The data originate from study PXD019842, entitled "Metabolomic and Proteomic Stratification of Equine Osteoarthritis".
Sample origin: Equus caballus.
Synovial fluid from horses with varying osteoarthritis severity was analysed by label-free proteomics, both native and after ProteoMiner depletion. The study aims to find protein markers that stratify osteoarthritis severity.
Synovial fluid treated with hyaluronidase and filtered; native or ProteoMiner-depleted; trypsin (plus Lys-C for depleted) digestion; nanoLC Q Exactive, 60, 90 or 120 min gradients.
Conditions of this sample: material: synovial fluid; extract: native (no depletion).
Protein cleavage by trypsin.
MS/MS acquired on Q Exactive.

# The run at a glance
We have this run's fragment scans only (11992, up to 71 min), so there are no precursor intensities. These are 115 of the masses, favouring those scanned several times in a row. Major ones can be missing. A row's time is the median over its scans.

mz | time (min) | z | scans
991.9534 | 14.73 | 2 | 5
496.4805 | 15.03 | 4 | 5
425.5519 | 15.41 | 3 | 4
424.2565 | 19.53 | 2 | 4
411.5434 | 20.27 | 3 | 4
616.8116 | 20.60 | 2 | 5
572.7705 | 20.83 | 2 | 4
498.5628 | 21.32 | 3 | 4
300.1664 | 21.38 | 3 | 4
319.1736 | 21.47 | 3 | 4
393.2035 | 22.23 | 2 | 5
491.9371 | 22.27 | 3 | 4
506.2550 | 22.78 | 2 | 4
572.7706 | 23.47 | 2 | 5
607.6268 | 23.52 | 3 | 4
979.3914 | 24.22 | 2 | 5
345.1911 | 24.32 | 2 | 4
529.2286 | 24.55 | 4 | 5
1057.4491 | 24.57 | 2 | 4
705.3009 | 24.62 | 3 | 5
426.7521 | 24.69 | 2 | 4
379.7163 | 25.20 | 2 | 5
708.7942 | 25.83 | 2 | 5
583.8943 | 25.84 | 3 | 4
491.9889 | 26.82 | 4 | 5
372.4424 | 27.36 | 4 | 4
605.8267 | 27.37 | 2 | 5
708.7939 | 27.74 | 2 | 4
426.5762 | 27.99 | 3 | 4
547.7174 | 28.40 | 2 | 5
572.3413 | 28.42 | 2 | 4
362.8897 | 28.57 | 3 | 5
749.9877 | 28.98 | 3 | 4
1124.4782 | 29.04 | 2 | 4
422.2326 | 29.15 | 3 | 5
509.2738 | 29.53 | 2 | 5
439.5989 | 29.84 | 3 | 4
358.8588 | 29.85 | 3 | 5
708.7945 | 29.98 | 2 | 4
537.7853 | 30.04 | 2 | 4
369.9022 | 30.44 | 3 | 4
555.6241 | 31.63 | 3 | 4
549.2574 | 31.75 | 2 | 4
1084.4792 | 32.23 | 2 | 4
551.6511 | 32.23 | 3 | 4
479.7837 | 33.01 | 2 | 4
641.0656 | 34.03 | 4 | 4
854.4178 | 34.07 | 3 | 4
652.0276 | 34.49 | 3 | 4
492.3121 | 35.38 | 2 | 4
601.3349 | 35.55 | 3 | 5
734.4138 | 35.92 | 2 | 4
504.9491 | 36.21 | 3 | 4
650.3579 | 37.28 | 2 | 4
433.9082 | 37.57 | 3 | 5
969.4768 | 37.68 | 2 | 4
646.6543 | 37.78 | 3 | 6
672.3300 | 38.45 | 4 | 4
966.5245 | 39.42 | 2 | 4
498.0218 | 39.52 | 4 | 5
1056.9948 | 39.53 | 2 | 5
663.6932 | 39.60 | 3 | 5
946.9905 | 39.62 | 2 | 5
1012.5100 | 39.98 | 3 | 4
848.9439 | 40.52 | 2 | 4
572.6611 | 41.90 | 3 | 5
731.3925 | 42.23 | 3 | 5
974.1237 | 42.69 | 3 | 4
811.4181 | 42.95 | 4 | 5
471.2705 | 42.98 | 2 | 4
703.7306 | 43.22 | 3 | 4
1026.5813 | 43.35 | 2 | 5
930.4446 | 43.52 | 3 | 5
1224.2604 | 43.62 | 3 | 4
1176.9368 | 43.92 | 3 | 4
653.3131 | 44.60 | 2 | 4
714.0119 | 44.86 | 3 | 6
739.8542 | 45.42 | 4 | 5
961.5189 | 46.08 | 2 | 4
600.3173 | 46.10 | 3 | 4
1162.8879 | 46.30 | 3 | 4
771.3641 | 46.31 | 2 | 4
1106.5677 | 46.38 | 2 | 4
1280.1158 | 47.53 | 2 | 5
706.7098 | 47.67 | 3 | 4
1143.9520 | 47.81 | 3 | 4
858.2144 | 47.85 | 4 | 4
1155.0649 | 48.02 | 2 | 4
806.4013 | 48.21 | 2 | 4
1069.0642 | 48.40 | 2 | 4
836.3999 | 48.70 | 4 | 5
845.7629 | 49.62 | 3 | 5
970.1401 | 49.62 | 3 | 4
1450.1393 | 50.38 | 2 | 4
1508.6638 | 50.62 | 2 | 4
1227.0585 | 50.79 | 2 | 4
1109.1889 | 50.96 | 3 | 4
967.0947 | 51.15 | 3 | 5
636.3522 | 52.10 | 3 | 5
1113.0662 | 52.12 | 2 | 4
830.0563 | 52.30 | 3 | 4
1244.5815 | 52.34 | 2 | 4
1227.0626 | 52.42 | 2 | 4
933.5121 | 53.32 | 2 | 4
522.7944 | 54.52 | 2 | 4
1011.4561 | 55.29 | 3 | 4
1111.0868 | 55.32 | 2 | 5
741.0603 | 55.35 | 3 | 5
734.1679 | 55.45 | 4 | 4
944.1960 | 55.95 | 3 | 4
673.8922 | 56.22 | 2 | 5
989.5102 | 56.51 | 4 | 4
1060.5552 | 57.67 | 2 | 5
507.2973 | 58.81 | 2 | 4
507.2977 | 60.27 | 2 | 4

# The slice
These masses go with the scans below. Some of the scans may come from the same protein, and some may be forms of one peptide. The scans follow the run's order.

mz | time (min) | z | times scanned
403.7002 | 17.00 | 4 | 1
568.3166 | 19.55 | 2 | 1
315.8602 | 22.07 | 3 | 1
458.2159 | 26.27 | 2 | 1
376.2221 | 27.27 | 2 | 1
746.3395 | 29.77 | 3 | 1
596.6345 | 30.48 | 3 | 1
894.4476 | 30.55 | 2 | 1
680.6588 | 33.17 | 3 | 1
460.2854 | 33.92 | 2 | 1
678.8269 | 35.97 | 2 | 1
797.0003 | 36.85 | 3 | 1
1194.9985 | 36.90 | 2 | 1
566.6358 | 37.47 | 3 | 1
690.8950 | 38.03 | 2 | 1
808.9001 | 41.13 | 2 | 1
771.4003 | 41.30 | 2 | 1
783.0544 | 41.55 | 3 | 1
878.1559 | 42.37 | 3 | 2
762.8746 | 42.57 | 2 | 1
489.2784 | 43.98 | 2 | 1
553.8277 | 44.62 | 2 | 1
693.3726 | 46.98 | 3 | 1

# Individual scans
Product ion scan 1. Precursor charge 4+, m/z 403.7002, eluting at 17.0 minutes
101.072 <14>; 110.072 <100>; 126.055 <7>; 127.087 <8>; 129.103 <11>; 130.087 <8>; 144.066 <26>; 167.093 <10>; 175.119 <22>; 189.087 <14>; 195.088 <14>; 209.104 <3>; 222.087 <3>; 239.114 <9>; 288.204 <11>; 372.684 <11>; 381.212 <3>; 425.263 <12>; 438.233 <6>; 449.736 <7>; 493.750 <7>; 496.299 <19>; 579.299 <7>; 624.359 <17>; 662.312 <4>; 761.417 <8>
Likeliest peptide: DTTHGPQNHQAHLR, probability 99%
Source protein: 10-formyltetrahydrofolate dehydrogenase (ALDH1L1, H9H007)
Annotation: 110.07 imm. H, 175.12 y_1, 496.30 y_4, 624.36 y_5, 195.09 int HG, 189.09 a_2, 101.07 imm. Q, 425.26 y_3, 288.20 y_2, 167.09 int HG-CO, 239.11 int TH, 761.42 y_6, 579.30 y_10++, 493.75 y_8-NH3++, 438.23 y_7++, 381.21 y_6++, 209.10 int AH

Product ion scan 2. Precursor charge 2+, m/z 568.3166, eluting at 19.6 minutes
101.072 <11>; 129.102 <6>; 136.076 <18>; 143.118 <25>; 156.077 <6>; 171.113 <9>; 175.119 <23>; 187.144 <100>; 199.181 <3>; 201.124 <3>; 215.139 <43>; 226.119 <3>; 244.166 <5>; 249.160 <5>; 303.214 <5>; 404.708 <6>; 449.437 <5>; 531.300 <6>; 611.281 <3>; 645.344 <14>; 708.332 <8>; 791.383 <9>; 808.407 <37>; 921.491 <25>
Likeliest peptide: TLIYNNNKR, probability 99%
Source protein: Immmunoglobulin lambda light chain variable region (IGL, A0A0A1E9B4)
Annotation: 187.14 a_2, 215.14 b_2, 808.41 y_6, 921.49 y_7, 175.12 y_1, 136.08 imm. Y, 645.34 y_5, 791.38 y_6-NH3, 404.71 y_6++, 531.30 y_4, 303.21 y_2

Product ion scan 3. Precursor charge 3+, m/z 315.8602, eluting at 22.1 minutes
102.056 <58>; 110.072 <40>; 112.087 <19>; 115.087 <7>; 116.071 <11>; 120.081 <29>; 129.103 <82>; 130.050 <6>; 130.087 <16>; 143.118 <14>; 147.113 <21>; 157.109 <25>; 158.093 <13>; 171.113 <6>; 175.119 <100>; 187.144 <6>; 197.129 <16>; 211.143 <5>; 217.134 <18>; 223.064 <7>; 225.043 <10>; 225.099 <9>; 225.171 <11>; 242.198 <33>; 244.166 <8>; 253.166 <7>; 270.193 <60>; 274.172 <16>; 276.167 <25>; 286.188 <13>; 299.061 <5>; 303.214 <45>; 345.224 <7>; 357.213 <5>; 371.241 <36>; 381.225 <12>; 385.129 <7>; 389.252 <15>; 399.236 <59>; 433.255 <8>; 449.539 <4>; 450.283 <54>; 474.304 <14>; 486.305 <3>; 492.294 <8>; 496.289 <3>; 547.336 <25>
Likeliest peptide: RLEPFKR, probability 99%
Source protein: Xanthine dehydrogenase/oxidase (LOC100054601, A0A3Q2H3V8)
Annotation: 175.12 y_1, 270.19 b_2, 399.24 b_3, 102.06 imm. E, 450.28 y_3, 303.21 y_2, 371.24 a_3, 242.20 a_2, 120.08 imm. F, 157.11 y_1-H2O, 547.34 y_4, 112.09 imm. R-NH3, 217.13 y_3-NH3++, 274.17 y_4++, 158.09 y_1-NH3, 286.19 y_2-NH3, 381.23 b_3-H2O, 433.26 y_3-NH3, 253.17 b_2-NH3, 496.29 b_4

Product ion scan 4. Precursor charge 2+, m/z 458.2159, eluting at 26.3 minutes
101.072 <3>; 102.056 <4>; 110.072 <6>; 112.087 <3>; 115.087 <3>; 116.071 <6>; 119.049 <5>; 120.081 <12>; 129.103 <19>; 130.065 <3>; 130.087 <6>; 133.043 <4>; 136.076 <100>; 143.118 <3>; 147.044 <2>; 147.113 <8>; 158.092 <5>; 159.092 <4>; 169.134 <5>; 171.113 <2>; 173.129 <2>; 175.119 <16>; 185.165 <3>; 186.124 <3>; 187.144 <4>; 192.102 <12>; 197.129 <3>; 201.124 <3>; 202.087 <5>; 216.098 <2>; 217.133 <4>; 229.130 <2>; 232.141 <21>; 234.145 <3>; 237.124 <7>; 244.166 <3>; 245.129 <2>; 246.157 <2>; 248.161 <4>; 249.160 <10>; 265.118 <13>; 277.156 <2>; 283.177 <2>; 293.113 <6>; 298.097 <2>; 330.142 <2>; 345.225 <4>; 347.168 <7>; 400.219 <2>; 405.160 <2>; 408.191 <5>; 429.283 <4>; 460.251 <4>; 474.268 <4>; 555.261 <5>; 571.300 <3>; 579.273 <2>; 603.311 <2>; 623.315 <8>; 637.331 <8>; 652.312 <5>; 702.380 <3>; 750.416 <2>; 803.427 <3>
Likeliest peptide: YEYLN(deam)GR, probability 99%
Source protein: Plasminogen (PLG, A0A9L0SQ87)
Annotation: 136.08 imm. Y, 232.14 y_2, 175.12 y_1, 265.12 a_2, 249.16 int YL-CO, 623.32 y_5, 347.17 y_3, 293.11 b_2, 158.09 y_1-NH3, 460.25 y_4, 102.06 imm. E, 112.09 imm. R-NH3, 330.14 y_3-NH3, 277.16 int YL

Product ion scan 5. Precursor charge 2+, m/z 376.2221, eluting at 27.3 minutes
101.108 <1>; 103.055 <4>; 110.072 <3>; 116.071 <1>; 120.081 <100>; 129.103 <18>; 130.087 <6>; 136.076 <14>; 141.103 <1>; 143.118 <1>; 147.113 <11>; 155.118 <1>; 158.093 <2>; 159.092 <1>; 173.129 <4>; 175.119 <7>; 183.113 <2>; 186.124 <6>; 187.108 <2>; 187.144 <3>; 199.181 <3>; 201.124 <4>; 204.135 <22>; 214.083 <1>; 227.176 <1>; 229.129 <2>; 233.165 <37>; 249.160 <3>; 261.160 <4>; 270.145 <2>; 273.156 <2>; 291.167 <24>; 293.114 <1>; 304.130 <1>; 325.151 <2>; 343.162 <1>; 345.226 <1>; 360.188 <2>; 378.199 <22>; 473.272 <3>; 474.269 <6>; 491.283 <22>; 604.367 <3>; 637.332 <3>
Likeliest peptide: FILSSGK, probability 99%
Source protein: Calreticulin (A0A9L0RBQ7)
Annotation: 120.08 imm. F, 233.17 a_2, 291.17 y_3, 378.20 y_4, 204.14 y_2, 491.28 y_5, 129.10 y_1-H2O, 147.11 y_1, 130.09 y_1-NH3, 186.12 y_2-H2O, 173.13 int LS-CO, 261.16 b_2, 201.12 int LS, 473.27 y_5-H2O, 604.37 y_6, 199.18 int IL-CO, 273.16 y_3-H2O, 183.11 int LS-H2O, 360.19 y_4-H2O, 187.11 y_2-NH3, 227.18 int IL, 101.11 imm. K

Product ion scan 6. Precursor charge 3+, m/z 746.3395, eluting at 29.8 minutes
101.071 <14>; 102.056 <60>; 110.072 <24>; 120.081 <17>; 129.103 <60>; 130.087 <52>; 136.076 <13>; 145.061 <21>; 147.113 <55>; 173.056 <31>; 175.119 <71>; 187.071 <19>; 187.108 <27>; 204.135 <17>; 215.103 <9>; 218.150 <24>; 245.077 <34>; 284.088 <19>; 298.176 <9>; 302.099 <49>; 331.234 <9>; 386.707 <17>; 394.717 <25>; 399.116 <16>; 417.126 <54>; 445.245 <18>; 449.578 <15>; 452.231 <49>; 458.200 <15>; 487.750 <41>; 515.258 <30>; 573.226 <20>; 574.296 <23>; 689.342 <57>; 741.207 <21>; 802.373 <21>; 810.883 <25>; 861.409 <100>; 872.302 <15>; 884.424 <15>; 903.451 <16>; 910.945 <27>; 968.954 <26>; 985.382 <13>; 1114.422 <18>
Likeliest peptide: DGEDVTQDTEFVETRPAGDR, probability 99%
Source protein: a variant or close relative of Ig-like domain-containing protein (A0A3Q2HJE2)
Annotation: 861.41 y_15++, 175.12 y_1, 102.06 imm. E, 689.34 y_12++, 417.13 b_4, 302.10 b_3, 245.08 int ED, 173.06 b_2, 515.26 y_5, 187.11 int DV-CO, 910.95 y_16++, 810.88 y_14++, 574.30 y_10++, 802.37 y_14-NH3++, 145.06 a_2, 187.07 int GE, 284.09 b_3-H2O, 120.08 imm. F, 386.71 y_7++, 399.12 b_4-H2O, 884.42 y_8-NH3, 101.07 imm. Q, 215.10 int DV

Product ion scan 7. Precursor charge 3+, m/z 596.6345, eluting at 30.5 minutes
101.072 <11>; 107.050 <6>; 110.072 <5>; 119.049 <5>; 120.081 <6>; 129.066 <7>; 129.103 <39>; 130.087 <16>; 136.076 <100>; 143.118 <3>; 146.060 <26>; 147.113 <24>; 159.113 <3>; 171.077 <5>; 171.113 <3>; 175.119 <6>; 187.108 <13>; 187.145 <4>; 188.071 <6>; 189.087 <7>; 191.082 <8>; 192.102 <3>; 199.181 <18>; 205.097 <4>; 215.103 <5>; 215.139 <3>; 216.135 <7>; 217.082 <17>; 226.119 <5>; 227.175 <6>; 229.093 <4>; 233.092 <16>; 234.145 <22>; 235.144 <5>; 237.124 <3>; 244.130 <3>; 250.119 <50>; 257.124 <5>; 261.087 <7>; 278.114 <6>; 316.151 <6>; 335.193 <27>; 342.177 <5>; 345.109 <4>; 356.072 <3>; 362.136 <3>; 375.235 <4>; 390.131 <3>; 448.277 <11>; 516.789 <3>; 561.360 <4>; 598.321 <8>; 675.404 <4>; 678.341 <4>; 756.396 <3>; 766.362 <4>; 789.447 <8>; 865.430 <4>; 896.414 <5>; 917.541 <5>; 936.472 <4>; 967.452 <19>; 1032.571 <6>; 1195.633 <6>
Likeliest peptide: NYTDVYDKNNLLTSK, probability 99%
Source protein: Guanine deaminase (GDA, A0A9L0RZV4)
Annotation: 136.08 imm. Y, 250.12 a_2, 129.10 y_1-H2O, 335.19 y_3, 147.11 y_1, 234.15 y_2, 199.18 int LL-CO, 217.08 int TD, 130.09 y_1-NH3, 187.11 int DV-CO, 448.28 y_4, 789.45 y_7, 598.32 y_10++, 189.09 int TS, 261.09 b_2-NH3, 216.14 y_2-H2O, 1032.57 y_9, 227.18 int LL, 316.15 int TDV, 1195.63 y_10, 278.11 b_2, 215.10 int DV, 171.08 int TS-H2O, 342.18 int NNL, 917.54 y_8, 561.36 y_5, 675.40 y_6, 187.15 int LT-CO, 229.09 int NN, 362.14 b_3-NH3, 516.79 y_9++, 244.13 int DK, 215.14 int LT

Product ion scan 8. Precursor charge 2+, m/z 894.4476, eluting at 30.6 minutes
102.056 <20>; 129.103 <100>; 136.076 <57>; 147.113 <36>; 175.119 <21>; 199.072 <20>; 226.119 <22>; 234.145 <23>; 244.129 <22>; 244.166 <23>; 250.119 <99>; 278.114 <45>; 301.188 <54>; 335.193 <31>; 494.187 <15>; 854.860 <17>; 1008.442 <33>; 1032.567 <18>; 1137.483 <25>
The same neutral mass as scan 7, in a different charge state and at about the same time. Recurring here: scan 7's b_2, y_1, y_2, y_3 and y_9.
Likeliest peptide: NYTDVYDKNNLLTSK, probability 90%
Source protein: Guanine deaminase (GDA, A0A9L0RZV4)
Annotation: 129.10 y_1-H2O, 250.12 a_2, 136.08 imm. Y, 278.11 b_2, 147.11 y_1, 335.19 y_3, 234.15 y_2, 244.13 int DK, 1032.57 y_9, 494.19 b_4

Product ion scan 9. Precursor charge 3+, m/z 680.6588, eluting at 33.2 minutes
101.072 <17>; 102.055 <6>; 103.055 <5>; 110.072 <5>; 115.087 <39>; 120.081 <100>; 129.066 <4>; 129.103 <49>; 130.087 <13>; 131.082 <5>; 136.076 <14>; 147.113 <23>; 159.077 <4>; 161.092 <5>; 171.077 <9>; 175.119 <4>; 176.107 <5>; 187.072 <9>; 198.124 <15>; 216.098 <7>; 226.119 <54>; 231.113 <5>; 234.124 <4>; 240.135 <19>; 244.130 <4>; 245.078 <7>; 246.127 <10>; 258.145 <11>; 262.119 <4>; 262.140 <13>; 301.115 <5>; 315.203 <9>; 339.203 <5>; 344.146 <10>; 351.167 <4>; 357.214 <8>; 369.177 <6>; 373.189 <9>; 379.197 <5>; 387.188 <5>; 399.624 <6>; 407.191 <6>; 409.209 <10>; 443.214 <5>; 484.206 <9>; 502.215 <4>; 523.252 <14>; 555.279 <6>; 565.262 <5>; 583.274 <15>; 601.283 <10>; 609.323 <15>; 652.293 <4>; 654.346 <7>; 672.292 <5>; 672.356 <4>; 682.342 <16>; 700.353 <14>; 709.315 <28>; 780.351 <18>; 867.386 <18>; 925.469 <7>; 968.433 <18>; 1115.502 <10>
Likeliest peptide: EKEDVVPQFTSAGENFDK, probability 99%
Source protein: Cytosol aminopeptidase (LAP3, A0A3Q2HRL1)
Annotation: 120.08 imm. F, 226.12 int PQ, 129.10 y_1-H2O, 709.32 y_6, 147.11 y_1, 240.14 b_2-H2O, 867.39 y_8, 968.43 y_9, 780.35 y_7, 101.07 imm. Q, 682.34 b_6-H2O, 198.12 int PQ-CO, 583.27 b_5-H2O, 700.35 b_6, 523.25 y_4, 262.14 y_2, 130.09 y_1-NH3, 258.15 b_2, 1115.50 y_10, 409.21 y_3, 344.15 int EDV, 601.28 b_5, 484.21 b_4-H2O, 373.19 int PQF, 187.07 int GE, 245.08 int ED, 925.47 b_8, 216.10 int SAG, 369.18 b_3-H2O, 102.06 a_1, 407.19 int FTSA, 301.12 int GEN, 443.21 int EDVV, 131.08 int SA-CO, 387.19 b_3, 672.36 a_6, 129.07 int AG, 262.12 int NF, 652.29 y_5, 159.08 int SA, 502.22 b_4, 234.12 int NF-CO, 244.13 y_2-H2O

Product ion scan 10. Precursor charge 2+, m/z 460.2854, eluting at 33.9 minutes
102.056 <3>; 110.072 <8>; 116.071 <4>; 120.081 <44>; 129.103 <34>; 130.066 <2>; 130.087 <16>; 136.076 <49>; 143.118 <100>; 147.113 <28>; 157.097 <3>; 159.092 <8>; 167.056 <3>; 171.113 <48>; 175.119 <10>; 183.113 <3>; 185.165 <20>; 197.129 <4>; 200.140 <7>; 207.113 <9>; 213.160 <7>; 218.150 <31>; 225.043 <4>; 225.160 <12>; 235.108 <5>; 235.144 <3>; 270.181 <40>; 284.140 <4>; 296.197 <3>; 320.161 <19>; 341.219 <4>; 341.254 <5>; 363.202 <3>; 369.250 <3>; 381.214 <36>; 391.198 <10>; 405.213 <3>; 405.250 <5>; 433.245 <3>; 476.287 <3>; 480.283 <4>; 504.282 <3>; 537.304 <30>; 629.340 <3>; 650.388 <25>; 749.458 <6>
Likeliest peptide: GLVLGVYAK, probability 99%
Source protein: Cytosol aminopeptidase (LAP3, A0A3Q2HRL1)
Annotation: 143.12 a_2, 136.08 imm. Y, 171.11 b_2, 270.18 b_3, 381.21 y_3, 129.10 y_1-H2O, 218.15 y_2, 537.30 y_5, 147.11 y_1, 650.39 y_6, 185.17 int LV-CO, 320.16 int GVY, 130.09 y_1-NH3, 391.20 int GVYA, 207.11 int YA-CO, 213.16 int LV, 200.14 y_2-H2O, 749.46 y_7, 235.11 int YA, 480.28 y_4, 157.10 int GV, 363.20 y_3-H2O, 433.25 int LGVY, 369.25 int VLGV

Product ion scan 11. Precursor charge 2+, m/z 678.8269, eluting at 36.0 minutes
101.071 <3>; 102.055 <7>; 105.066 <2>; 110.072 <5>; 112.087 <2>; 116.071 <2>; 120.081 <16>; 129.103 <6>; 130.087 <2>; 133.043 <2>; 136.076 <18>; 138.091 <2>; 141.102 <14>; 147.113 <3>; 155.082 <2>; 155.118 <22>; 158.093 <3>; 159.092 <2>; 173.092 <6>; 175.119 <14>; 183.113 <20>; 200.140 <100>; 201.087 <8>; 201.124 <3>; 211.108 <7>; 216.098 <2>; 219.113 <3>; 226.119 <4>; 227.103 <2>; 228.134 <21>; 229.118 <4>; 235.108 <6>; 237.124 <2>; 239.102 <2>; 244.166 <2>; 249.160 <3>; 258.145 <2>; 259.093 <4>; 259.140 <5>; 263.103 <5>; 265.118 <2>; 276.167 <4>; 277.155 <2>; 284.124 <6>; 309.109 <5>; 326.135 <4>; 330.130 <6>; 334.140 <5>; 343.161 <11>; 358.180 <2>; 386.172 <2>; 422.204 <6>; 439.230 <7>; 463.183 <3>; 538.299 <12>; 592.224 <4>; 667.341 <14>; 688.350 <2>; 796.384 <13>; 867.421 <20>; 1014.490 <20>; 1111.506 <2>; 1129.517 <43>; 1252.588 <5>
Likeliest peptide: NIDFAEEVYTR, probability 99%
Source protein: Guanine deaminase (GDA, A0A9L0RZV4)
Annotation: 200.14 a_2, 1129.52 y_9, 228.13 b_2, 867.42 y_7, 1014.49 y_8, 136.08 imm. Y, 120.08 imm. F, 175.12 y_1, 667.34 y_5, 796.38 y_6, 538.30 y_4, 343.16 b_3, 201.09 int AE, 102.06 imm. E, 211.11 b_2-NH3, 439.23 y_3, 235.11 int DF-CO, 330.13 int AEE, 422.20 y_3-NH3, 173.09 int AE-CO, 263.10 int DF, 259.14 y_2-NH3, 334.14 int DFA, 326.14 b_3-NH3, 276.17 y_2, 229.12 int ID, 259.09 int EE, 201.12 int ID-CO, 463.18 int DFAE, 158.09 y_1-NH3, 219.11 int FA, 265.12 int YT, 237.12 int YT-CO, 1111.51 y_9-H2O, 112.09 imm. R-NH3

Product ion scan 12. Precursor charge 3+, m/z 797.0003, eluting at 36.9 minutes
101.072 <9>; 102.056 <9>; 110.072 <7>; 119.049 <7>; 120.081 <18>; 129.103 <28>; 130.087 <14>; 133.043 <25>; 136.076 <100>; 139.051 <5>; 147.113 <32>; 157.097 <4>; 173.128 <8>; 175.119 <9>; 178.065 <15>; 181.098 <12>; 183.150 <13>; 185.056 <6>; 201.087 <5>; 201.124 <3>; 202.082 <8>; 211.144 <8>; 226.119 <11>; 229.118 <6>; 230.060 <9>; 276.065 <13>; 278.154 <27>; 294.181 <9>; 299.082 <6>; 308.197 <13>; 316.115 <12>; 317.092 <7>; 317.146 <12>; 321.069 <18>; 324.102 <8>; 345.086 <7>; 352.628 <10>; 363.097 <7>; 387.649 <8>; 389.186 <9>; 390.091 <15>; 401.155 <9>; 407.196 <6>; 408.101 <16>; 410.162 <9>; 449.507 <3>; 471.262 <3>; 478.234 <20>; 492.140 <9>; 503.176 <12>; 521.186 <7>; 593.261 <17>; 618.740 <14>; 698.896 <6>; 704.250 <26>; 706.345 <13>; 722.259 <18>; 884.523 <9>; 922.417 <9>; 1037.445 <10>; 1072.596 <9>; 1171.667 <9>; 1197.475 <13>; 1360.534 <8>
Likeliest peptide: C(cam)C(cam)SINSPPLYC(cam)DSEIDAEMK, probability 99%
Source protein: Vitamin D-binding protein (GC, F6T0P6)
Annotation: 136.08 imm. Y, 147.11 y_1, 129.10 y_1-H2O, 278.15 y_2, 704.25 b_6-H2O, 133.04 a_1, 478.23 y_4, 321.07 b_2, 722.26 b_6, 593.26 y_5, 408.10 b_3, 390.09 b_3-H2O, 130.09 y_1-NH3, 308.20 int PPL, 706.35 y_6, 276.07 int C(cam)D, 183.15 int PL-CO, 1197.48 y_10, 503.18 b_4-H2O, 316.12 int DAE, 1037.45 y_9, 102.06 imm. E, 389.19 y_3-H2O, 492.14 int C(cam)DSE, 922.42 y_8, 173.13 int SI-CO, 1360.53 y_11, 211.14 int PL, 202.08 int NS, 324.10 int YC(cam), 363.10 int C(cam)DS, 521.19 b_4, 345.09 int C(cam)DS-H2O, 229.12 int ID, 407.20 y_3, 201.09 int AE, 471.26 int PPLY, 201.12 int SI

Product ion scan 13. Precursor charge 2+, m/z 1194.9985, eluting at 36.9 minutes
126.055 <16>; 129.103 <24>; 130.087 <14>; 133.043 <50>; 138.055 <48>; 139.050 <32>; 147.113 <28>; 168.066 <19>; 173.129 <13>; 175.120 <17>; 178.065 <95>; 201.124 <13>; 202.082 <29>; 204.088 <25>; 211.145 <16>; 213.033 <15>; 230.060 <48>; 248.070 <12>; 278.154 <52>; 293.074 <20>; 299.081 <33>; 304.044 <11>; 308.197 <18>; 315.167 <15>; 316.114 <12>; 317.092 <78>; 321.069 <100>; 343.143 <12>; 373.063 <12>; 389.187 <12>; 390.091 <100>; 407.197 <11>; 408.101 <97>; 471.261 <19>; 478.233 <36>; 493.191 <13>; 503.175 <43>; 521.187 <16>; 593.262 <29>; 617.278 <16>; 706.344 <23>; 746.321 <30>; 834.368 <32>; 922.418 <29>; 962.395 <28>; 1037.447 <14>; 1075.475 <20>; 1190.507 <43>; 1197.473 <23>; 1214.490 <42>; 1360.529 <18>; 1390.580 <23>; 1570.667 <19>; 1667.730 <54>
Same neutral mass as scan 12, at another charge and at about the same time. Shared peaks include that scan's y_3, y_4, y_5, y_6, y_8, y_9, y_10 and y_11.
Likeliest peptide: C(cam)C(cam)SINSPPLYC(cam)DSEIDAEMK, probability 99%
Source protein: Vitamin D-binding protein (GC, F6T0P6)
Annotation: 321.07 b_2, 390.09 b_3-H2O, 408.10 b_3, 1667.73 y_14, 278.15 y_2, 133.04 a_1, 230.06 int C(cam)S-H2O, 503.18 b_4-H2O, 478.23 y_4, 834.37 y_14++, 746.32 int PPLYC(cam)D, 593.26 y_5, 202.08 int NS, 922.42 y_8, 147.11 y_1, 129.10 y_1-H2O, 1197.47 y_10, 706.34 y_6, 293.07 a_2, 1570.67 y_13, 471.26 int PPLY, 1360.53 y_11, 308.20 int PPL, 521.19 b_4, 211.15 int PL, 315.17 int SIN, 130.09 y_1-NH3, 1037.45 y_9, 173.13 int SI-CO, 493.19 a_4, 201.12 int SI, 248.07 int C(cam)S, 316.11 int DAE, 389.19 y_3-H2O, 407.20 y_3

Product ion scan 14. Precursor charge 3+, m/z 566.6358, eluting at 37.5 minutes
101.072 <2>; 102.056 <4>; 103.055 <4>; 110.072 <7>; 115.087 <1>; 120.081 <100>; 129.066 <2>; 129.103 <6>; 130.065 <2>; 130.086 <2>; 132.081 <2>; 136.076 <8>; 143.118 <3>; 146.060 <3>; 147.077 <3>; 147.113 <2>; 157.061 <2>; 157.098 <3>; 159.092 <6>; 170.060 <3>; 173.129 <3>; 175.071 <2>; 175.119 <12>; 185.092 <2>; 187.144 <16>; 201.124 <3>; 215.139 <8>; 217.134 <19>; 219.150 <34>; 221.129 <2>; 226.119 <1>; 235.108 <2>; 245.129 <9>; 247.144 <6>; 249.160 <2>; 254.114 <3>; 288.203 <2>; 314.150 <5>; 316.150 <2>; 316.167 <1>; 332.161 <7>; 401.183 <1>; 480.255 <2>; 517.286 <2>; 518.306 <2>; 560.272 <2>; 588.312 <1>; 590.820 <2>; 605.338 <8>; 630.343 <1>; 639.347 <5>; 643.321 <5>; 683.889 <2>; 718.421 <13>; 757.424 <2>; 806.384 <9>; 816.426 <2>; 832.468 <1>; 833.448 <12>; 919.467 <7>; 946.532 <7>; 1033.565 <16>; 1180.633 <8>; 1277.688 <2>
Likeliest peptide: FVSSPFSLDLSNTKR, probability 99%
Source protein: C4a anaphylatoxin (LOC100059239, A0A9L0R7H5)
Annotation: 120.08 imm. F, 219.15 a_2, 217.13 int PF-CO, 1033.57 y_9, 718.42 y_6, 175.12 y_1, 833.45 y_7, 245.13 int PF, 605.34 y_5, 1180.63 y_10, 332.16 int SPF, 946.53 y_8, 247.14 b_2, 639.35 y_11++, 314.15 int SPF-H2O, 173.13 int SL-CO, 201.12 int SL, 147.08 int SS-CO, 157.10 int SP-CO, 560.27 int PFSLD, 590.82 y_10++, 518.31 y_4, 185.09 int SP, 1277.69 y_11, 235.11 int FS, 175.07 int SS, 517.29 y_9++, 316.15 int SLD, 157.06 int SS-H2O, 816.43 y_7-NH3, 630.34 y_11-H2O++, 316.17 b_3-H2O, 588.31 y_5-NH3

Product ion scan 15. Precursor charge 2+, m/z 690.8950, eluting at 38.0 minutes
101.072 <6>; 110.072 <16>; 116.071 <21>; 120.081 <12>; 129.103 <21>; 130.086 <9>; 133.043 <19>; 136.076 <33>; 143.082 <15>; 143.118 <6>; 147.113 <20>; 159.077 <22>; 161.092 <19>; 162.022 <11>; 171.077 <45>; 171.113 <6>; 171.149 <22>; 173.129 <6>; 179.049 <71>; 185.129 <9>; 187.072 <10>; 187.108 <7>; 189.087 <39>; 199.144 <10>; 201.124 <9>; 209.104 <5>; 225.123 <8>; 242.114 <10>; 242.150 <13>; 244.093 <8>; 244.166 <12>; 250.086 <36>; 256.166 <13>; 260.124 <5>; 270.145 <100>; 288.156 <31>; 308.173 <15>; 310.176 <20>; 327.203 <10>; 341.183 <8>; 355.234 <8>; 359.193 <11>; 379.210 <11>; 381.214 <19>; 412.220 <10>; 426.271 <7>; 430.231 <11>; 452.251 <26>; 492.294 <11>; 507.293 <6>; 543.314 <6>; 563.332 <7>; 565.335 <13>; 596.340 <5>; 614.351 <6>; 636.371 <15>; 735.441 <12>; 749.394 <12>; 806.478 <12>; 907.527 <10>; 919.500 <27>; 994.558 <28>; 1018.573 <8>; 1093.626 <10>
Likeliest peptide: STVVSTAVALAAYK, probability 99%
Source protein: Xanthine dehydrogenase/oxidase (LOC100054601, A0A3Q2H3V8)
Annotation: 270.15 b_3-H2O, 171.08 b_2-H2O, 189.09 b_2, 136.08 imm. Y, 288.16 b_3, 994.56 y_10, 452.25 y_4, 171.15 int VV-CO, 129.10 y_1-H2O, 147.11 y_1, 310.18 y_2, 161.09 a_2, 381.21 y_3, 636.37 y_6, 143.08 int AA, 565.34 y_5, 242.15 int AVA, 256.17 int ALA, 806.48 y_8, 735.44 y_7, 359.19 int VSTA, 1093.63 y_11, 327.20 int ALAA, 907.53 y_9, 242.11 int STA-H2O, 199.14 int VV, 201.12 int TV, 130.09 y_1-NH3, 185.13 int AL, 355.23 int AVAL, 187.11 int VS, 173.13 int TV-CO, 143.12 int AV-CO, 171.11 int AV, 260.12 int STA

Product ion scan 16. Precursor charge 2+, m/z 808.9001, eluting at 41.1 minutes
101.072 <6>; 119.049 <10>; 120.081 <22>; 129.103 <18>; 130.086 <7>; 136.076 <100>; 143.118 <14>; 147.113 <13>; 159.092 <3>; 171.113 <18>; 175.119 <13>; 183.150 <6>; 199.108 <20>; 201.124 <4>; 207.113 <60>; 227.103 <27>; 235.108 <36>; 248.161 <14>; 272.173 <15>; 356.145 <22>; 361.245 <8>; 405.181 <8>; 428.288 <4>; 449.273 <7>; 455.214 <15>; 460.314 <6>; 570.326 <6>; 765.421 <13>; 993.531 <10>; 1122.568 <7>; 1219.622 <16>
Likeliest peptide: SFYPEEVSSMVLTK, probability 99%
Source protein: Heat shock cognate 71 kDa protein (HSPA8, A2Q0Z1)
Annotation: 136.08 imm. Y, 207.11 a_2, 235.11 b_2, 227.10 int PE, 356.15 int PEE, 120.08 imm. F, 199.11 int PE-CO, 129.10 y_1-H2O, 1219.62 y_11, 455.21 int PEEV, 248.16 y_2, 765.42 y_7, 147.11 y_1, 993.53 y_9, 405.18 int VSSM, 361.25 y_3, 130.09 y_1-NH3, 1122.57 y_10, 460.31 y_4

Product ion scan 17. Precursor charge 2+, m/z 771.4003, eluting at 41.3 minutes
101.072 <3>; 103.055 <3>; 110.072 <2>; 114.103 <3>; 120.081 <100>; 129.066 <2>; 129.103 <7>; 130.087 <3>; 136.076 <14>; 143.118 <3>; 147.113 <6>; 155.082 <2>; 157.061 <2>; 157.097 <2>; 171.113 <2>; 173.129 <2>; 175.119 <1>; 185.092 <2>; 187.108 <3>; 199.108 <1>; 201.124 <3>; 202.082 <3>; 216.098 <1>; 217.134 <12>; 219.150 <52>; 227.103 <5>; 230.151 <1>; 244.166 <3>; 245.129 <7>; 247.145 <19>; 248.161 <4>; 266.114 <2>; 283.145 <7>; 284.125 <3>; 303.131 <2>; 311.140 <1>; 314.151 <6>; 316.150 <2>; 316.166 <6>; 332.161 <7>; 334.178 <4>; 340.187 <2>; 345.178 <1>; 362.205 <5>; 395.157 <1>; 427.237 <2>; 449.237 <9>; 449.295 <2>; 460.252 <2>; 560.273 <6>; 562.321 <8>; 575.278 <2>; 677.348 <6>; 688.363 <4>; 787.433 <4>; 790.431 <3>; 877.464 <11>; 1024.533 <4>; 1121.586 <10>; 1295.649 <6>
Against scan 14, the neutral mass is about 156.10 Da lighter. Shared peaks include scan 14's b_2. Moved by the same mass: that scan's y_4 to 362.21 (y_3 here), y_5 to 449.24 (y_4 here), y_6 to 562.32 (y_5 here), y_7 to 677.35 (y_6 here), y_8 to 790.43 (y_7 here).
Likeliest peptide: FVSSPFSLDLSNTK, probability 99%
Source protein: C4a anaphylatoxin (LOC100059239, A0A9L0R7H5)
Annotation: 120.08 imm. F, 219.15 a_2, 247.15 b_2, 217.13 int PF-CO, 877.46 y_8, 1121.59 y_10, 449.24 y_4, 562.32 y_5, 332.16 int SPF, 129.10 y_1-H2O, 245.13 int PF, 147.11 y_1, 560.27 int PFSLD, 677.35 y_6, 314.15 int SPF-H2O, 1295.65 y_12, 316.17 b_3-H2O, 362.21 y_3, 1024.53 y_9, 248.16 y_2, 334.18 b_3, 201.12 int SL, 790.43 y_7, 130.09 y_1-NH3, 202.08 int SN, 187.11 int VS, 173.13 int SL-CO, 157.10 int SP-CO, 185.09 int SP, 316.15 int SLD, 303.13 int SNT, 345.18 y_3-NH3, 216.10 int NT, 230.15 y_2-H2O

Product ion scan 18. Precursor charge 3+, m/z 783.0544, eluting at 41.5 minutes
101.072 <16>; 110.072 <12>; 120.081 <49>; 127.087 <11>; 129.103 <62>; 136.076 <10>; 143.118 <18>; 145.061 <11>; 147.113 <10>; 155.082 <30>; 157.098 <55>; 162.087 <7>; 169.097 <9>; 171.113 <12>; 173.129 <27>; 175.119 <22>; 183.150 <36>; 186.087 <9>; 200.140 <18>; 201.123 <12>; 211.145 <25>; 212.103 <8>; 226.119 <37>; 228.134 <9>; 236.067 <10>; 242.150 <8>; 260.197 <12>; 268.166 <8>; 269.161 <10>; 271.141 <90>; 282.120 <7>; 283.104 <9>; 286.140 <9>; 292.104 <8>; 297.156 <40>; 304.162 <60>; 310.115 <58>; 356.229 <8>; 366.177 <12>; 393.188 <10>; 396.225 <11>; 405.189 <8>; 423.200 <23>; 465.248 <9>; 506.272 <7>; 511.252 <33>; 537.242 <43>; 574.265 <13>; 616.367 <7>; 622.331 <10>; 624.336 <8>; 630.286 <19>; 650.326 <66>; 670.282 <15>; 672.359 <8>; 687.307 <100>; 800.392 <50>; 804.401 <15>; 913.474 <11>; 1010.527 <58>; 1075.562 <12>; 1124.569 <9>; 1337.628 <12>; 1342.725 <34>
Likeliest peptide: (cam)-DHINLPGFSGQNPLIGPNDER, probability 60%; else DH(cam)INLPGFSGQNPLIGPNDER, probability 15%; else something unlisted, probability 25%
Source protein: Purine nucleoside phosphorylase (LOC100072592, F7AZD1), if the peptide is right
Annotation, assuming the first: 687.31 y_6, 650.33 b_5, 304.16 y_2, 310.12 b_2, 1010.53 y_9, 800.39 y_7, 120.08 imm. F, 537.24 b_4, 183.15 int LP-CO, 155.08 int PG, 211.15 int LP, 423.20 b_3, 175.12 y_1, 630.29 y_5, 200.14 int IN-CO, 143.12 int IG-CO, 101.07 imm. Q, 670.28 y_6-NH3, 804.40 b_7, 574.27 int PGFSGQ, 171.11 int IG, 1337.63 b_12, 110.07 imm. H, 913.47 y_8, 127.09 int PG-CO, 145.06 a_1, 622.33 a_5, 1124.57 y_10, 186.09 int GQ, 228.13 int IN, 292.10 b_2-H2O, 405.19 b_3-H2O, 212.10 b_3++, 268.17 int LPG, 282.12 a_2

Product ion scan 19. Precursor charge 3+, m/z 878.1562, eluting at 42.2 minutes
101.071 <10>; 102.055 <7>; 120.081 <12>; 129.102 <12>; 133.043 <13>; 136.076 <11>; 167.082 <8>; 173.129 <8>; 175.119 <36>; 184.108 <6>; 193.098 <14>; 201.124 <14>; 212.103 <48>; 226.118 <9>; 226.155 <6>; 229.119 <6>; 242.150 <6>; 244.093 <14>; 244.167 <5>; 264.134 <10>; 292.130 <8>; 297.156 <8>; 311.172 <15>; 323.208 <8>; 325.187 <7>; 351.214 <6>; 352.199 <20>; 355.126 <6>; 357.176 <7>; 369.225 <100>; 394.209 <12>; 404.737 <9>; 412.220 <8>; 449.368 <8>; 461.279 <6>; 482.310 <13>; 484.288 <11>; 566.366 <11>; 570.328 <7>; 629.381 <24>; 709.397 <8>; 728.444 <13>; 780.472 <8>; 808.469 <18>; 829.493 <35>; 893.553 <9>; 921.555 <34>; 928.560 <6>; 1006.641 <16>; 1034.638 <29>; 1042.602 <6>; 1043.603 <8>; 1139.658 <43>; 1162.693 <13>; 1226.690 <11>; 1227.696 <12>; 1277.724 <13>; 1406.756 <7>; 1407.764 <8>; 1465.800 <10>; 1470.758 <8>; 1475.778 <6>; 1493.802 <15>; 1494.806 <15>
Likeliest peptide: VEVRPQVLIQDESPNVTVFIPPR, probability 99%
Source protein: Ig mu chain C region (IGHM, A0A3Q2H908)
Annotation: 369.23 y_3, 212.10 int PN, 1139.66 y_10, 175.12 y_1, 829.49 y_7, 921.56 b_8, 1034.64 b_9, 629.38 y_5, 352.20 y_3-NH3, 808.47 b_7, 1006.64 a_9, 311.17 int PNV, 1494.81 b_13 isotope, 1493.80 b_13, 244.09 int QD, 201.12 a_2, 728.44 y_6, 482.31 y_4, 1162.69 b_10, 1277.72 b_11, 1227.70 y_11 isotope, 120.08 imm. F, 1226.69 y_11, 484.29 b_4, 101.07 imm. Q, 1465.80 a_13, 893.55 a_8, 404.74 b_7++, 226.12 int PQ, 709.40 b_6, 780.47 a_7, 1470.76 y_13, 1407.76 b_12 isotope, 412.22 int PNVT, 325.19 int PQV, 1406.76 b_12, 102.06 imm. E, 357.18 int IQD, 570.33 y_10++, 1475.78 b_13-H2O, 351.21 y_3-H2O, 928.56 y_8, 184.11 int PN-CO, 461.28 b_8++, 242.15 int IQ, 1042.60 y_9, 229.12 b_2

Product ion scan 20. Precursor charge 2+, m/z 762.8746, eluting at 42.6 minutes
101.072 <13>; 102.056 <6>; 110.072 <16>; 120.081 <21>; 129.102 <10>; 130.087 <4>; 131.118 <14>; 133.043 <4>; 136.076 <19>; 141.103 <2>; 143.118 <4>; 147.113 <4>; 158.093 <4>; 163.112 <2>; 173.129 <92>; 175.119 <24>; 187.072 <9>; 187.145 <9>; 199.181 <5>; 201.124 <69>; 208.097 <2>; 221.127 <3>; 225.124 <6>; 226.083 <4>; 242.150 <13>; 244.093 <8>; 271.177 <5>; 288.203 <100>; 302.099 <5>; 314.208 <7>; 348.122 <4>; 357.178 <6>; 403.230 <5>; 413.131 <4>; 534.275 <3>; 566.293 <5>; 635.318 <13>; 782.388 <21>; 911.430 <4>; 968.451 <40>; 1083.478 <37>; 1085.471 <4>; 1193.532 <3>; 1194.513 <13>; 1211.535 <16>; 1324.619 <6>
Likeliest peptide: SLLQDGEFTMDLR, probability 99%
Source protein: Profilin (PFN1, F6UJ33)
Annotation: 288.20 y_2, 173.13 a_2, 201.12 b_2, 968.45 y_8, 1083.48 y_9, 175.12 y_1, 120.08 imm. F, 782.39 y_6, 1211.54 y_10, 635.32 y_5, 242.15 int LQ, 101.07 imm. Q, 1194.51 y_10-NH3, 187.07 int GE, 244.09 int QD, 314.21 b_3, 357.18 int LQD, 102.06 imm. E, 1324.62 y_11, 271.18 y_2-NH3, 403.23 y_3, 302.10 int DGE, 158.09 y_1-NH3, 348.12 int TMD, 911.43 y_7, 1193.53 y_10-H2O, 534.28 y_4

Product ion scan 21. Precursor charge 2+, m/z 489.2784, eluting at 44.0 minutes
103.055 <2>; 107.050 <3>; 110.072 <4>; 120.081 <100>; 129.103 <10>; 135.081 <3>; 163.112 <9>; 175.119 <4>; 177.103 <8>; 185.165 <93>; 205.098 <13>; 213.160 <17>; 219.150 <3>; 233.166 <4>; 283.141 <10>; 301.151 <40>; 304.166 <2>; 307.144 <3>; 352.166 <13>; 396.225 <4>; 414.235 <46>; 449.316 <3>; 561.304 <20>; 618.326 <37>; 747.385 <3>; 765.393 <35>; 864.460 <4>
Likeliest peptide: LVFGFLN(-nh3)GK, probability 75%; else something unlisted, probability 25%
Source protein: Purine nucleoside phosphorylase (LOC100072592, F7AZD1), if the peptide is right
Annotation: 120.08 imm. F, 185.17 a_2, 414.24 y_4, 301.15 y_3, 618.33 y_6, 765.39 y_7, 561.30 y_5, 213.16 b_2, 352.17 int FGF, 205.10 int FG, 283.14 y_3-H2O, 129.10 y_1-H2O, 177.10 int FG-CO, 396.23 y_4-H2O, 864.46 y_8, 304.17 int VFG

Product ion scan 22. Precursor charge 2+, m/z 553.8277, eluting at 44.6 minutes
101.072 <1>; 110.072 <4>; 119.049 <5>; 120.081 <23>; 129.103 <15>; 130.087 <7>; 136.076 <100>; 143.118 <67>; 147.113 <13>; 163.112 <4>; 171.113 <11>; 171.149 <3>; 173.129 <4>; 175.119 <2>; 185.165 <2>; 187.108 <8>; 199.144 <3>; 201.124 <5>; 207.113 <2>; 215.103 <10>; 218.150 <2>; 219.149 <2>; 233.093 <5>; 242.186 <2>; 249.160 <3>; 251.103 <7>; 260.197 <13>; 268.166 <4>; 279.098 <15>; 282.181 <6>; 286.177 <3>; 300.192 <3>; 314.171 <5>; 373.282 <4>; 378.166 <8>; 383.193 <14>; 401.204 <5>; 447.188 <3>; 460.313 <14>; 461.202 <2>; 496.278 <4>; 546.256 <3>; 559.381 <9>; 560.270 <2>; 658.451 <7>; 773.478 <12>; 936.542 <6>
Likeliest peptide: GLYDVVSILK, probability 99%
Source protein: ICOS ligand (ICOSLG, A0A9L0TUF8)
Annotation: 136.08 imm. Y, 143.12 a_2, 129.10 y_1-H2O, 279.10 int YD, 460.31 y_4, 147.11 y_1, 260.20 y_2, 773.48 y_7, 171.11 b_2, 215.10 int DV, 559.38 y_5, 378.17 int YDV, 187.11 int VS, 251.10 int YD-CO, 658.45 y_6, 130.09 y_1-NH3, 936.54 y_8, 282.18 int VSI-H2O, 201.12 int SI, 314.17 int DVV, 401.20 int DVVS, 173.13 int SI-CO, 268.17 int VVS-H2O, 373.28 y_3, 286.18 int VVS, 199.14 int VV, 300.19 int VSI, 171.15 int VV-CO, 242.19 y_2-H2O

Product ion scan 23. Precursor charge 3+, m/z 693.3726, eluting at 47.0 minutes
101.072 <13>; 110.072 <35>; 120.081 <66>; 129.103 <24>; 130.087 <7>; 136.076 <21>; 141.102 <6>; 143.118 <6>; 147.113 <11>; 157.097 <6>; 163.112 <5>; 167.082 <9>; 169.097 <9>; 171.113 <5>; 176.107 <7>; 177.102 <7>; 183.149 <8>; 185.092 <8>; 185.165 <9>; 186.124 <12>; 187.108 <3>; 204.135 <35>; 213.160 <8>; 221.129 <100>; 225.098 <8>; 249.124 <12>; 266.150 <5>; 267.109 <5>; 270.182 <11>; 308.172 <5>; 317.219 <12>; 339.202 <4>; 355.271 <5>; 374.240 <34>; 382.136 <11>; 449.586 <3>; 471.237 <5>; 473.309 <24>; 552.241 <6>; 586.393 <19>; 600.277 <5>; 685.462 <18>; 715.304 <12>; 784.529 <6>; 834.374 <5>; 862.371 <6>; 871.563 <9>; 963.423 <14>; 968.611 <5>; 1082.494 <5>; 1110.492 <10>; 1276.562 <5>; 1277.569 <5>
Likeliest peptide: TFYGLHEDFPSVVLVGLGK, probability 99%
Source protein: Cytosol aminopeptidase (LAP3, A0A3Q2HRL1)
Annotation: 221.13 a_2, 120.08 imm. F, 204.14 y_2, 110.07 imm. H, 374.24 y_4, 473.31 y_5, 129.10 y_1-H2O, 136.08 imm. Y, 586.39 y_6, 685.46 y_7, 963.42 b_8, 249.12 b_2, 186.12 y_2-H2O, 317.22 y_3, 382.14 int HED, 147.11 y_1, 270.18 int LVG, 1110.49 b_9, 167.08 int PS-H2O, 185.17 int VL-CO, 871.56 y_9, 185.09 int PS, 213.16 int VL, 130.09 y_1-NH3, 784.53 y_8, 157.10 int VG, 143.12 int GL-CO, 1277.57 b_11-H2O isotope, 1276.56 b_11-H2O, 308.17 int GLH, 267.11 int HE, 1082.49 a_9, 968.61 y_10, 171.11 int GL, 471.24 int YGLH, 187.11 y_2-NH3

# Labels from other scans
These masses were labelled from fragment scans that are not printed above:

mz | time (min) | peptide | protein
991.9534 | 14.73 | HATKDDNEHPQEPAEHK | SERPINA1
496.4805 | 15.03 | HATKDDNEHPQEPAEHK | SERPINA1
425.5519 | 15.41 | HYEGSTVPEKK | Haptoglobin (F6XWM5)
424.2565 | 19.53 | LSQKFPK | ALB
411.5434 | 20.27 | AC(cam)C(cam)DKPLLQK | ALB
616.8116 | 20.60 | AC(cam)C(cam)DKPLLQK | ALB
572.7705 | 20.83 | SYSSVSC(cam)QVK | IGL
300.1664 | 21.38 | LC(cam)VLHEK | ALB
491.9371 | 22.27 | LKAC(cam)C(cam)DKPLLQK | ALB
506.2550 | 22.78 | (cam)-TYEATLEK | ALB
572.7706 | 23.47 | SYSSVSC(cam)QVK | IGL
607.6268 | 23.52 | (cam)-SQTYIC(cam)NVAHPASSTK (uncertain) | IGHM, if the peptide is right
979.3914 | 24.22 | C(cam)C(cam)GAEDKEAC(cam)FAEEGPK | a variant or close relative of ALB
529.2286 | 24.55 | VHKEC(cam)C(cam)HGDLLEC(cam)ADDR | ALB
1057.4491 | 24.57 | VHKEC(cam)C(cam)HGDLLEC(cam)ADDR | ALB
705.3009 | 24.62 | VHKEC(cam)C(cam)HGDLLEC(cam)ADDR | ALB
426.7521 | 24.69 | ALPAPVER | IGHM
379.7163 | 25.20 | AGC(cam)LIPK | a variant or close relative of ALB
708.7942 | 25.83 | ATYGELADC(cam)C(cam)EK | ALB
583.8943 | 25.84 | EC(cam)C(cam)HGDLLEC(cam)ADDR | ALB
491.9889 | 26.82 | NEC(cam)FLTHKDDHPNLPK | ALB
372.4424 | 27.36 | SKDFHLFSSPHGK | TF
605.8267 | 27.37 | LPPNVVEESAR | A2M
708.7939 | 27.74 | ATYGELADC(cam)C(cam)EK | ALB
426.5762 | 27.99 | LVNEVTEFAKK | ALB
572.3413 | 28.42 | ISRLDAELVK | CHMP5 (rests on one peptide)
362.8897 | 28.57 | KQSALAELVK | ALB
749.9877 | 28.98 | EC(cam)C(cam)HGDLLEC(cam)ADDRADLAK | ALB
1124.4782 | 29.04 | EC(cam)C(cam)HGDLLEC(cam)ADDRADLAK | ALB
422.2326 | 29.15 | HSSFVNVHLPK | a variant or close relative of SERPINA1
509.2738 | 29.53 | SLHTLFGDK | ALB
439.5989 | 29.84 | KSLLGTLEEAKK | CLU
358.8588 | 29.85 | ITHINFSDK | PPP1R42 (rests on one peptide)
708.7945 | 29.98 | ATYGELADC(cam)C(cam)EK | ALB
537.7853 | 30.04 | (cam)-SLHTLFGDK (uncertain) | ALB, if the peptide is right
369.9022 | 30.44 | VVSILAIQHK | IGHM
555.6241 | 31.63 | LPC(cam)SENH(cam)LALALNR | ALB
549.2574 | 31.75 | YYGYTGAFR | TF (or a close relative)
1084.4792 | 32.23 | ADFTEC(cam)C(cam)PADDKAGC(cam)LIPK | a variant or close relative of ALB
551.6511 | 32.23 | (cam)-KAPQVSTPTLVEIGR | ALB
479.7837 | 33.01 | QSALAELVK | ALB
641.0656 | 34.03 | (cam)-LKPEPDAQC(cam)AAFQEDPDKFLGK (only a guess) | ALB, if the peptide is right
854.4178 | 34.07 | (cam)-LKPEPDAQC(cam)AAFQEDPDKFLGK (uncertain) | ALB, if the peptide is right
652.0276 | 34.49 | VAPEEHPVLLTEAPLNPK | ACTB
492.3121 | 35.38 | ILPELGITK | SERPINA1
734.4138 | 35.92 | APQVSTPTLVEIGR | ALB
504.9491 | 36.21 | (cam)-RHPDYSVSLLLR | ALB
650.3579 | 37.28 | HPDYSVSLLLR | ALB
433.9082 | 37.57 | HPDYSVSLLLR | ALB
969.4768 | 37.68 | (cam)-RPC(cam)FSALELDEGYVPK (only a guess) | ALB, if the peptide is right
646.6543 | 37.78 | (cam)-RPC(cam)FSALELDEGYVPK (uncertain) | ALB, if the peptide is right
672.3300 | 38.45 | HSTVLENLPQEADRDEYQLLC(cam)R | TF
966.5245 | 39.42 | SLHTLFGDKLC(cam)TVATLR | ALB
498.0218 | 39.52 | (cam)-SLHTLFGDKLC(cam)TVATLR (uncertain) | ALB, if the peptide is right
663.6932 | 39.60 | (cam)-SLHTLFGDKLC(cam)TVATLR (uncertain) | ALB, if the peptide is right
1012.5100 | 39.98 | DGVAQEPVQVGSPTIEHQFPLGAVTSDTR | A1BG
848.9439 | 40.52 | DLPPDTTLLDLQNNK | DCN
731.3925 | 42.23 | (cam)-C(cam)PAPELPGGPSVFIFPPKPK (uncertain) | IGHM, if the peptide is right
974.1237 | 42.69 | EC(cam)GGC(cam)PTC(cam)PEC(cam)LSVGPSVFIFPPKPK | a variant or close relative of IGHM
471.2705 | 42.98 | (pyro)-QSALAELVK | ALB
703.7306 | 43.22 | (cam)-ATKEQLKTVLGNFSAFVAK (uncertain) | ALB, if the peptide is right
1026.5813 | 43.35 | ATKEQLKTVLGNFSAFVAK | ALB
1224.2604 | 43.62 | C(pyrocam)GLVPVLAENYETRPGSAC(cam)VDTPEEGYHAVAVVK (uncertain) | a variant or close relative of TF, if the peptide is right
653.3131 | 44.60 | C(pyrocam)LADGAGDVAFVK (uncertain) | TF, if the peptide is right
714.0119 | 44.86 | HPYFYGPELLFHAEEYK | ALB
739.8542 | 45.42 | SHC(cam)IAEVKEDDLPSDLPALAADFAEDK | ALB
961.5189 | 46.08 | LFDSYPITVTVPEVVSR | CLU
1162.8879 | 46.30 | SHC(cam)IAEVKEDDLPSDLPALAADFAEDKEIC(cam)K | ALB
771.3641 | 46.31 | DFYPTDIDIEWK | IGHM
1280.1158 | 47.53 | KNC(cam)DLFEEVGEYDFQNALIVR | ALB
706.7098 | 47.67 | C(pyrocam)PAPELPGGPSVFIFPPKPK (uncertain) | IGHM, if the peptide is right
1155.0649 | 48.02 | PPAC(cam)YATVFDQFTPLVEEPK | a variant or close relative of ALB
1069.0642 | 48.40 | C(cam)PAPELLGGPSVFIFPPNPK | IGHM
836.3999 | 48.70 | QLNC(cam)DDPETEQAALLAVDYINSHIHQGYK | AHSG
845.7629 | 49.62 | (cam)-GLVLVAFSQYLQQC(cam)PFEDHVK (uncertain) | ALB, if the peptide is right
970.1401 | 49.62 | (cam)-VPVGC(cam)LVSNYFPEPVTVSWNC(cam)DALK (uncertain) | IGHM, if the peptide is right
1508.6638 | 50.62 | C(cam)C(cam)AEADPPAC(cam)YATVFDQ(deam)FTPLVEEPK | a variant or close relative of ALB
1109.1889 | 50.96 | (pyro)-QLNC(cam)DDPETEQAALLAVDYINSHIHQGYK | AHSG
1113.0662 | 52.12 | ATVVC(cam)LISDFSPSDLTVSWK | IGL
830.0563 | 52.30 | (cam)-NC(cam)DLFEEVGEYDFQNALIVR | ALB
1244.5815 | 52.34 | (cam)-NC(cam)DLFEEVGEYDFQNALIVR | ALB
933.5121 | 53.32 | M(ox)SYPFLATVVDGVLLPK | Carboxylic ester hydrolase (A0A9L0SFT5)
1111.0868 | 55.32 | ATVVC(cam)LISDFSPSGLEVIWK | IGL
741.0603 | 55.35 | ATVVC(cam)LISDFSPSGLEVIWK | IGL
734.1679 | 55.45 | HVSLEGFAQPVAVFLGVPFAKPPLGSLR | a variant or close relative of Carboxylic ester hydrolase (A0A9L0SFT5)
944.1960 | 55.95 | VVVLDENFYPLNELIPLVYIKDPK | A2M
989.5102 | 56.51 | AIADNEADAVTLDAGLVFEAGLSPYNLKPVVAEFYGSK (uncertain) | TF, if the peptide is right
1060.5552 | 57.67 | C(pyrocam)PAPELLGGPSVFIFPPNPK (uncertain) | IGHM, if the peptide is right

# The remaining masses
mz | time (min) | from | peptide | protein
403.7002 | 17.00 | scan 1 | DTTHGPQNHQAHLR | ALDH1L1
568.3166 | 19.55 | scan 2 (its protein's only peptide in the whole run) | TLIYNNNKR | IGL (rests on one peptide)
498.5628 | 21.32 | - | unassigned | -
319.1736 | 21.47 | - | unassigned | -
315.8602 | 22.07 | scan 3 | RLEPFKR | Xanthine dehydrogenase/oxidase (A0A3Q2H3V8)
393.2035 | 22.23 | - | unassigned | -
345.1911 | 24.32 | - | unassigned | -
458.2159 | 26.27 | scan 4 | YEYLN(deam)GR | PLG
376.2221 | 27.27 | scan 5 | FILSSGK | Calreticulin (A0A9L0RBQ7)
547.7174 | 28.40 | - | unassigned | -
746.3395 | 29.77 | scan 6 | DGEDVTQDTEFVETRPAGDR | a variant or close relative of Ig-like domain-containing protein (A0A3Q2HJE2)
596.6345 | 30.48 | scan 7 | NYTDVYDKNNLLTSK | GDA
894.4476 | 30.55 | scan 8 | NYTDVYDKNNLLTSK | GDA
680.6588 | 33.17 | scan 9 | EKEDVVPQFTSAGENFDK | LAP3
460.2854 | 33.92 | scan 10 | GLVLGVYAK | LAP3
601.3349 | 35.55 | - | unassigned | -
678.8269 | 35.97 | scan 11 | NIDFAEEVYTR | GDA
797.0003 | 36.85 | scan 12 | C(cam)C(cam)SINSPPLYC(cam)DSEIDAEMK | Vitamin D-binding protein (F6T0P6)
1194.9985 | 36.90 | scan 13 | C(cam)C(cam)SINSPPLYC(cam)DSEIDAEMK | Vitamin D-binding protein (F6T0P6)
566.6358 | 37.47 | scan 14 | FVSSPFSLDLSNTKR | C4a anaphylatoxin (A0A9L0R7H5)
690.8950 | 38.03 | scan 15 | STVVSTAVALAAYK | Xanthine dehydrogenase/oxidase (A0A3Q2H3V8)
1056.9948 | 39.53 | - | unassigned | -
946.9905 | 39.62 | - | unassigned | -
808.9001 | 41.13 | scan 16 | SFYPEEVSSMVLTK | HSPA8
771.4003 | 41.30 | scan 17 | FVSSPFSLDLSNTK | C4a anaphylatoxin (A0A9L0R7H5)
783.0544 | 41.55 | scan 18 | (cam)-DHINLPGFSGQNPLIGPNDER (uncertain) | Purine nucleoside phosphorylase (F7AZD1), if the peptide is right
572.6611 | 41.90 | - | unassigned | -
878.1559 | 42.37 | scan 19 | VEVRPQVLIQDESPNVTVFIPPR | IGHM
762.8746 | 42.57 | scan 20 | SLLQDGEFTMDLR | PFN1
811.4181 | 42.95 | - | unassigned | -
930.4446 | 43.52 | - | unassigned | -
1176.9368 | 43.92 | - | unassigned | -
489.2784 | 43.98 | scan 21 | LVFGFLN(-nh3)GK (uncertain) | Purine nucleoside phosphorylase (F7AZD1), if the peptide is right
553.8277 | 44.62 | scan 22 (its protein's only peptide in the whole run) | GLYDVVSILK | ICOSLG (rests on one peptide)
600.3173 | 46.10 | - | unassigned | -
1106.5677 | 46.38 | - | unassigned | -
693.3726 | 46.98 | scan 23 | TFYGLHEDFPSVVLVGLGK | LAP3
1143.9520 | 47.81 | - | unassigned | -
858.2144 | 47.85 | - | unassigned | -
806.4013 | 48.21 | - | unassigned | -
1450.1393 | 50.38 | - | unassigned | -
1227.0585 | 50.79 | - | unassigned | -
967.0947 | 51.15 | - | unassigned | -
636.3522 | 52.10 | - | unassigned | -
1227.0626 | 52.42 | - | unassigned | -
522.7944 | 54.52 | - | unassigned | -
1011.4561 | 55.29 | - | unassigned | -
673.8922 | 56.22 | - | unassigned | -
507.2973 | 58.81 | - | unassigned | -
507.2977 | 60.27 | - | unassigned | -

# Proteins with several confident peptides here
- Scans 3 and 15: 2 peptides of Xanthine dehydrogenase/oxidase (LOC100054601, A0A3Q2H3V8). These scans cover residues 807-820 and 1102-1108 of its 1334 residues.
- Scans 7, 8 and 11: 2 peptides of Guanine deaminase (GDA, A0A9L0RZV4). These scans cover residues 116-126 and 260-274 of its 465 residues.
- Scans 9, 10 and 23: 3 peptides of Cytosol aminopeptidase (LAP3, A0A3Q2HRL1). These scans cover residues 61-87 and 111-129 of its 545 residues.
- Scans 14 and 17: 2 peptides of C4a anaphylatoxin (LOC100059239, A0A9L0R7H5). These scans cover residues 362-376 of its 1744 residues.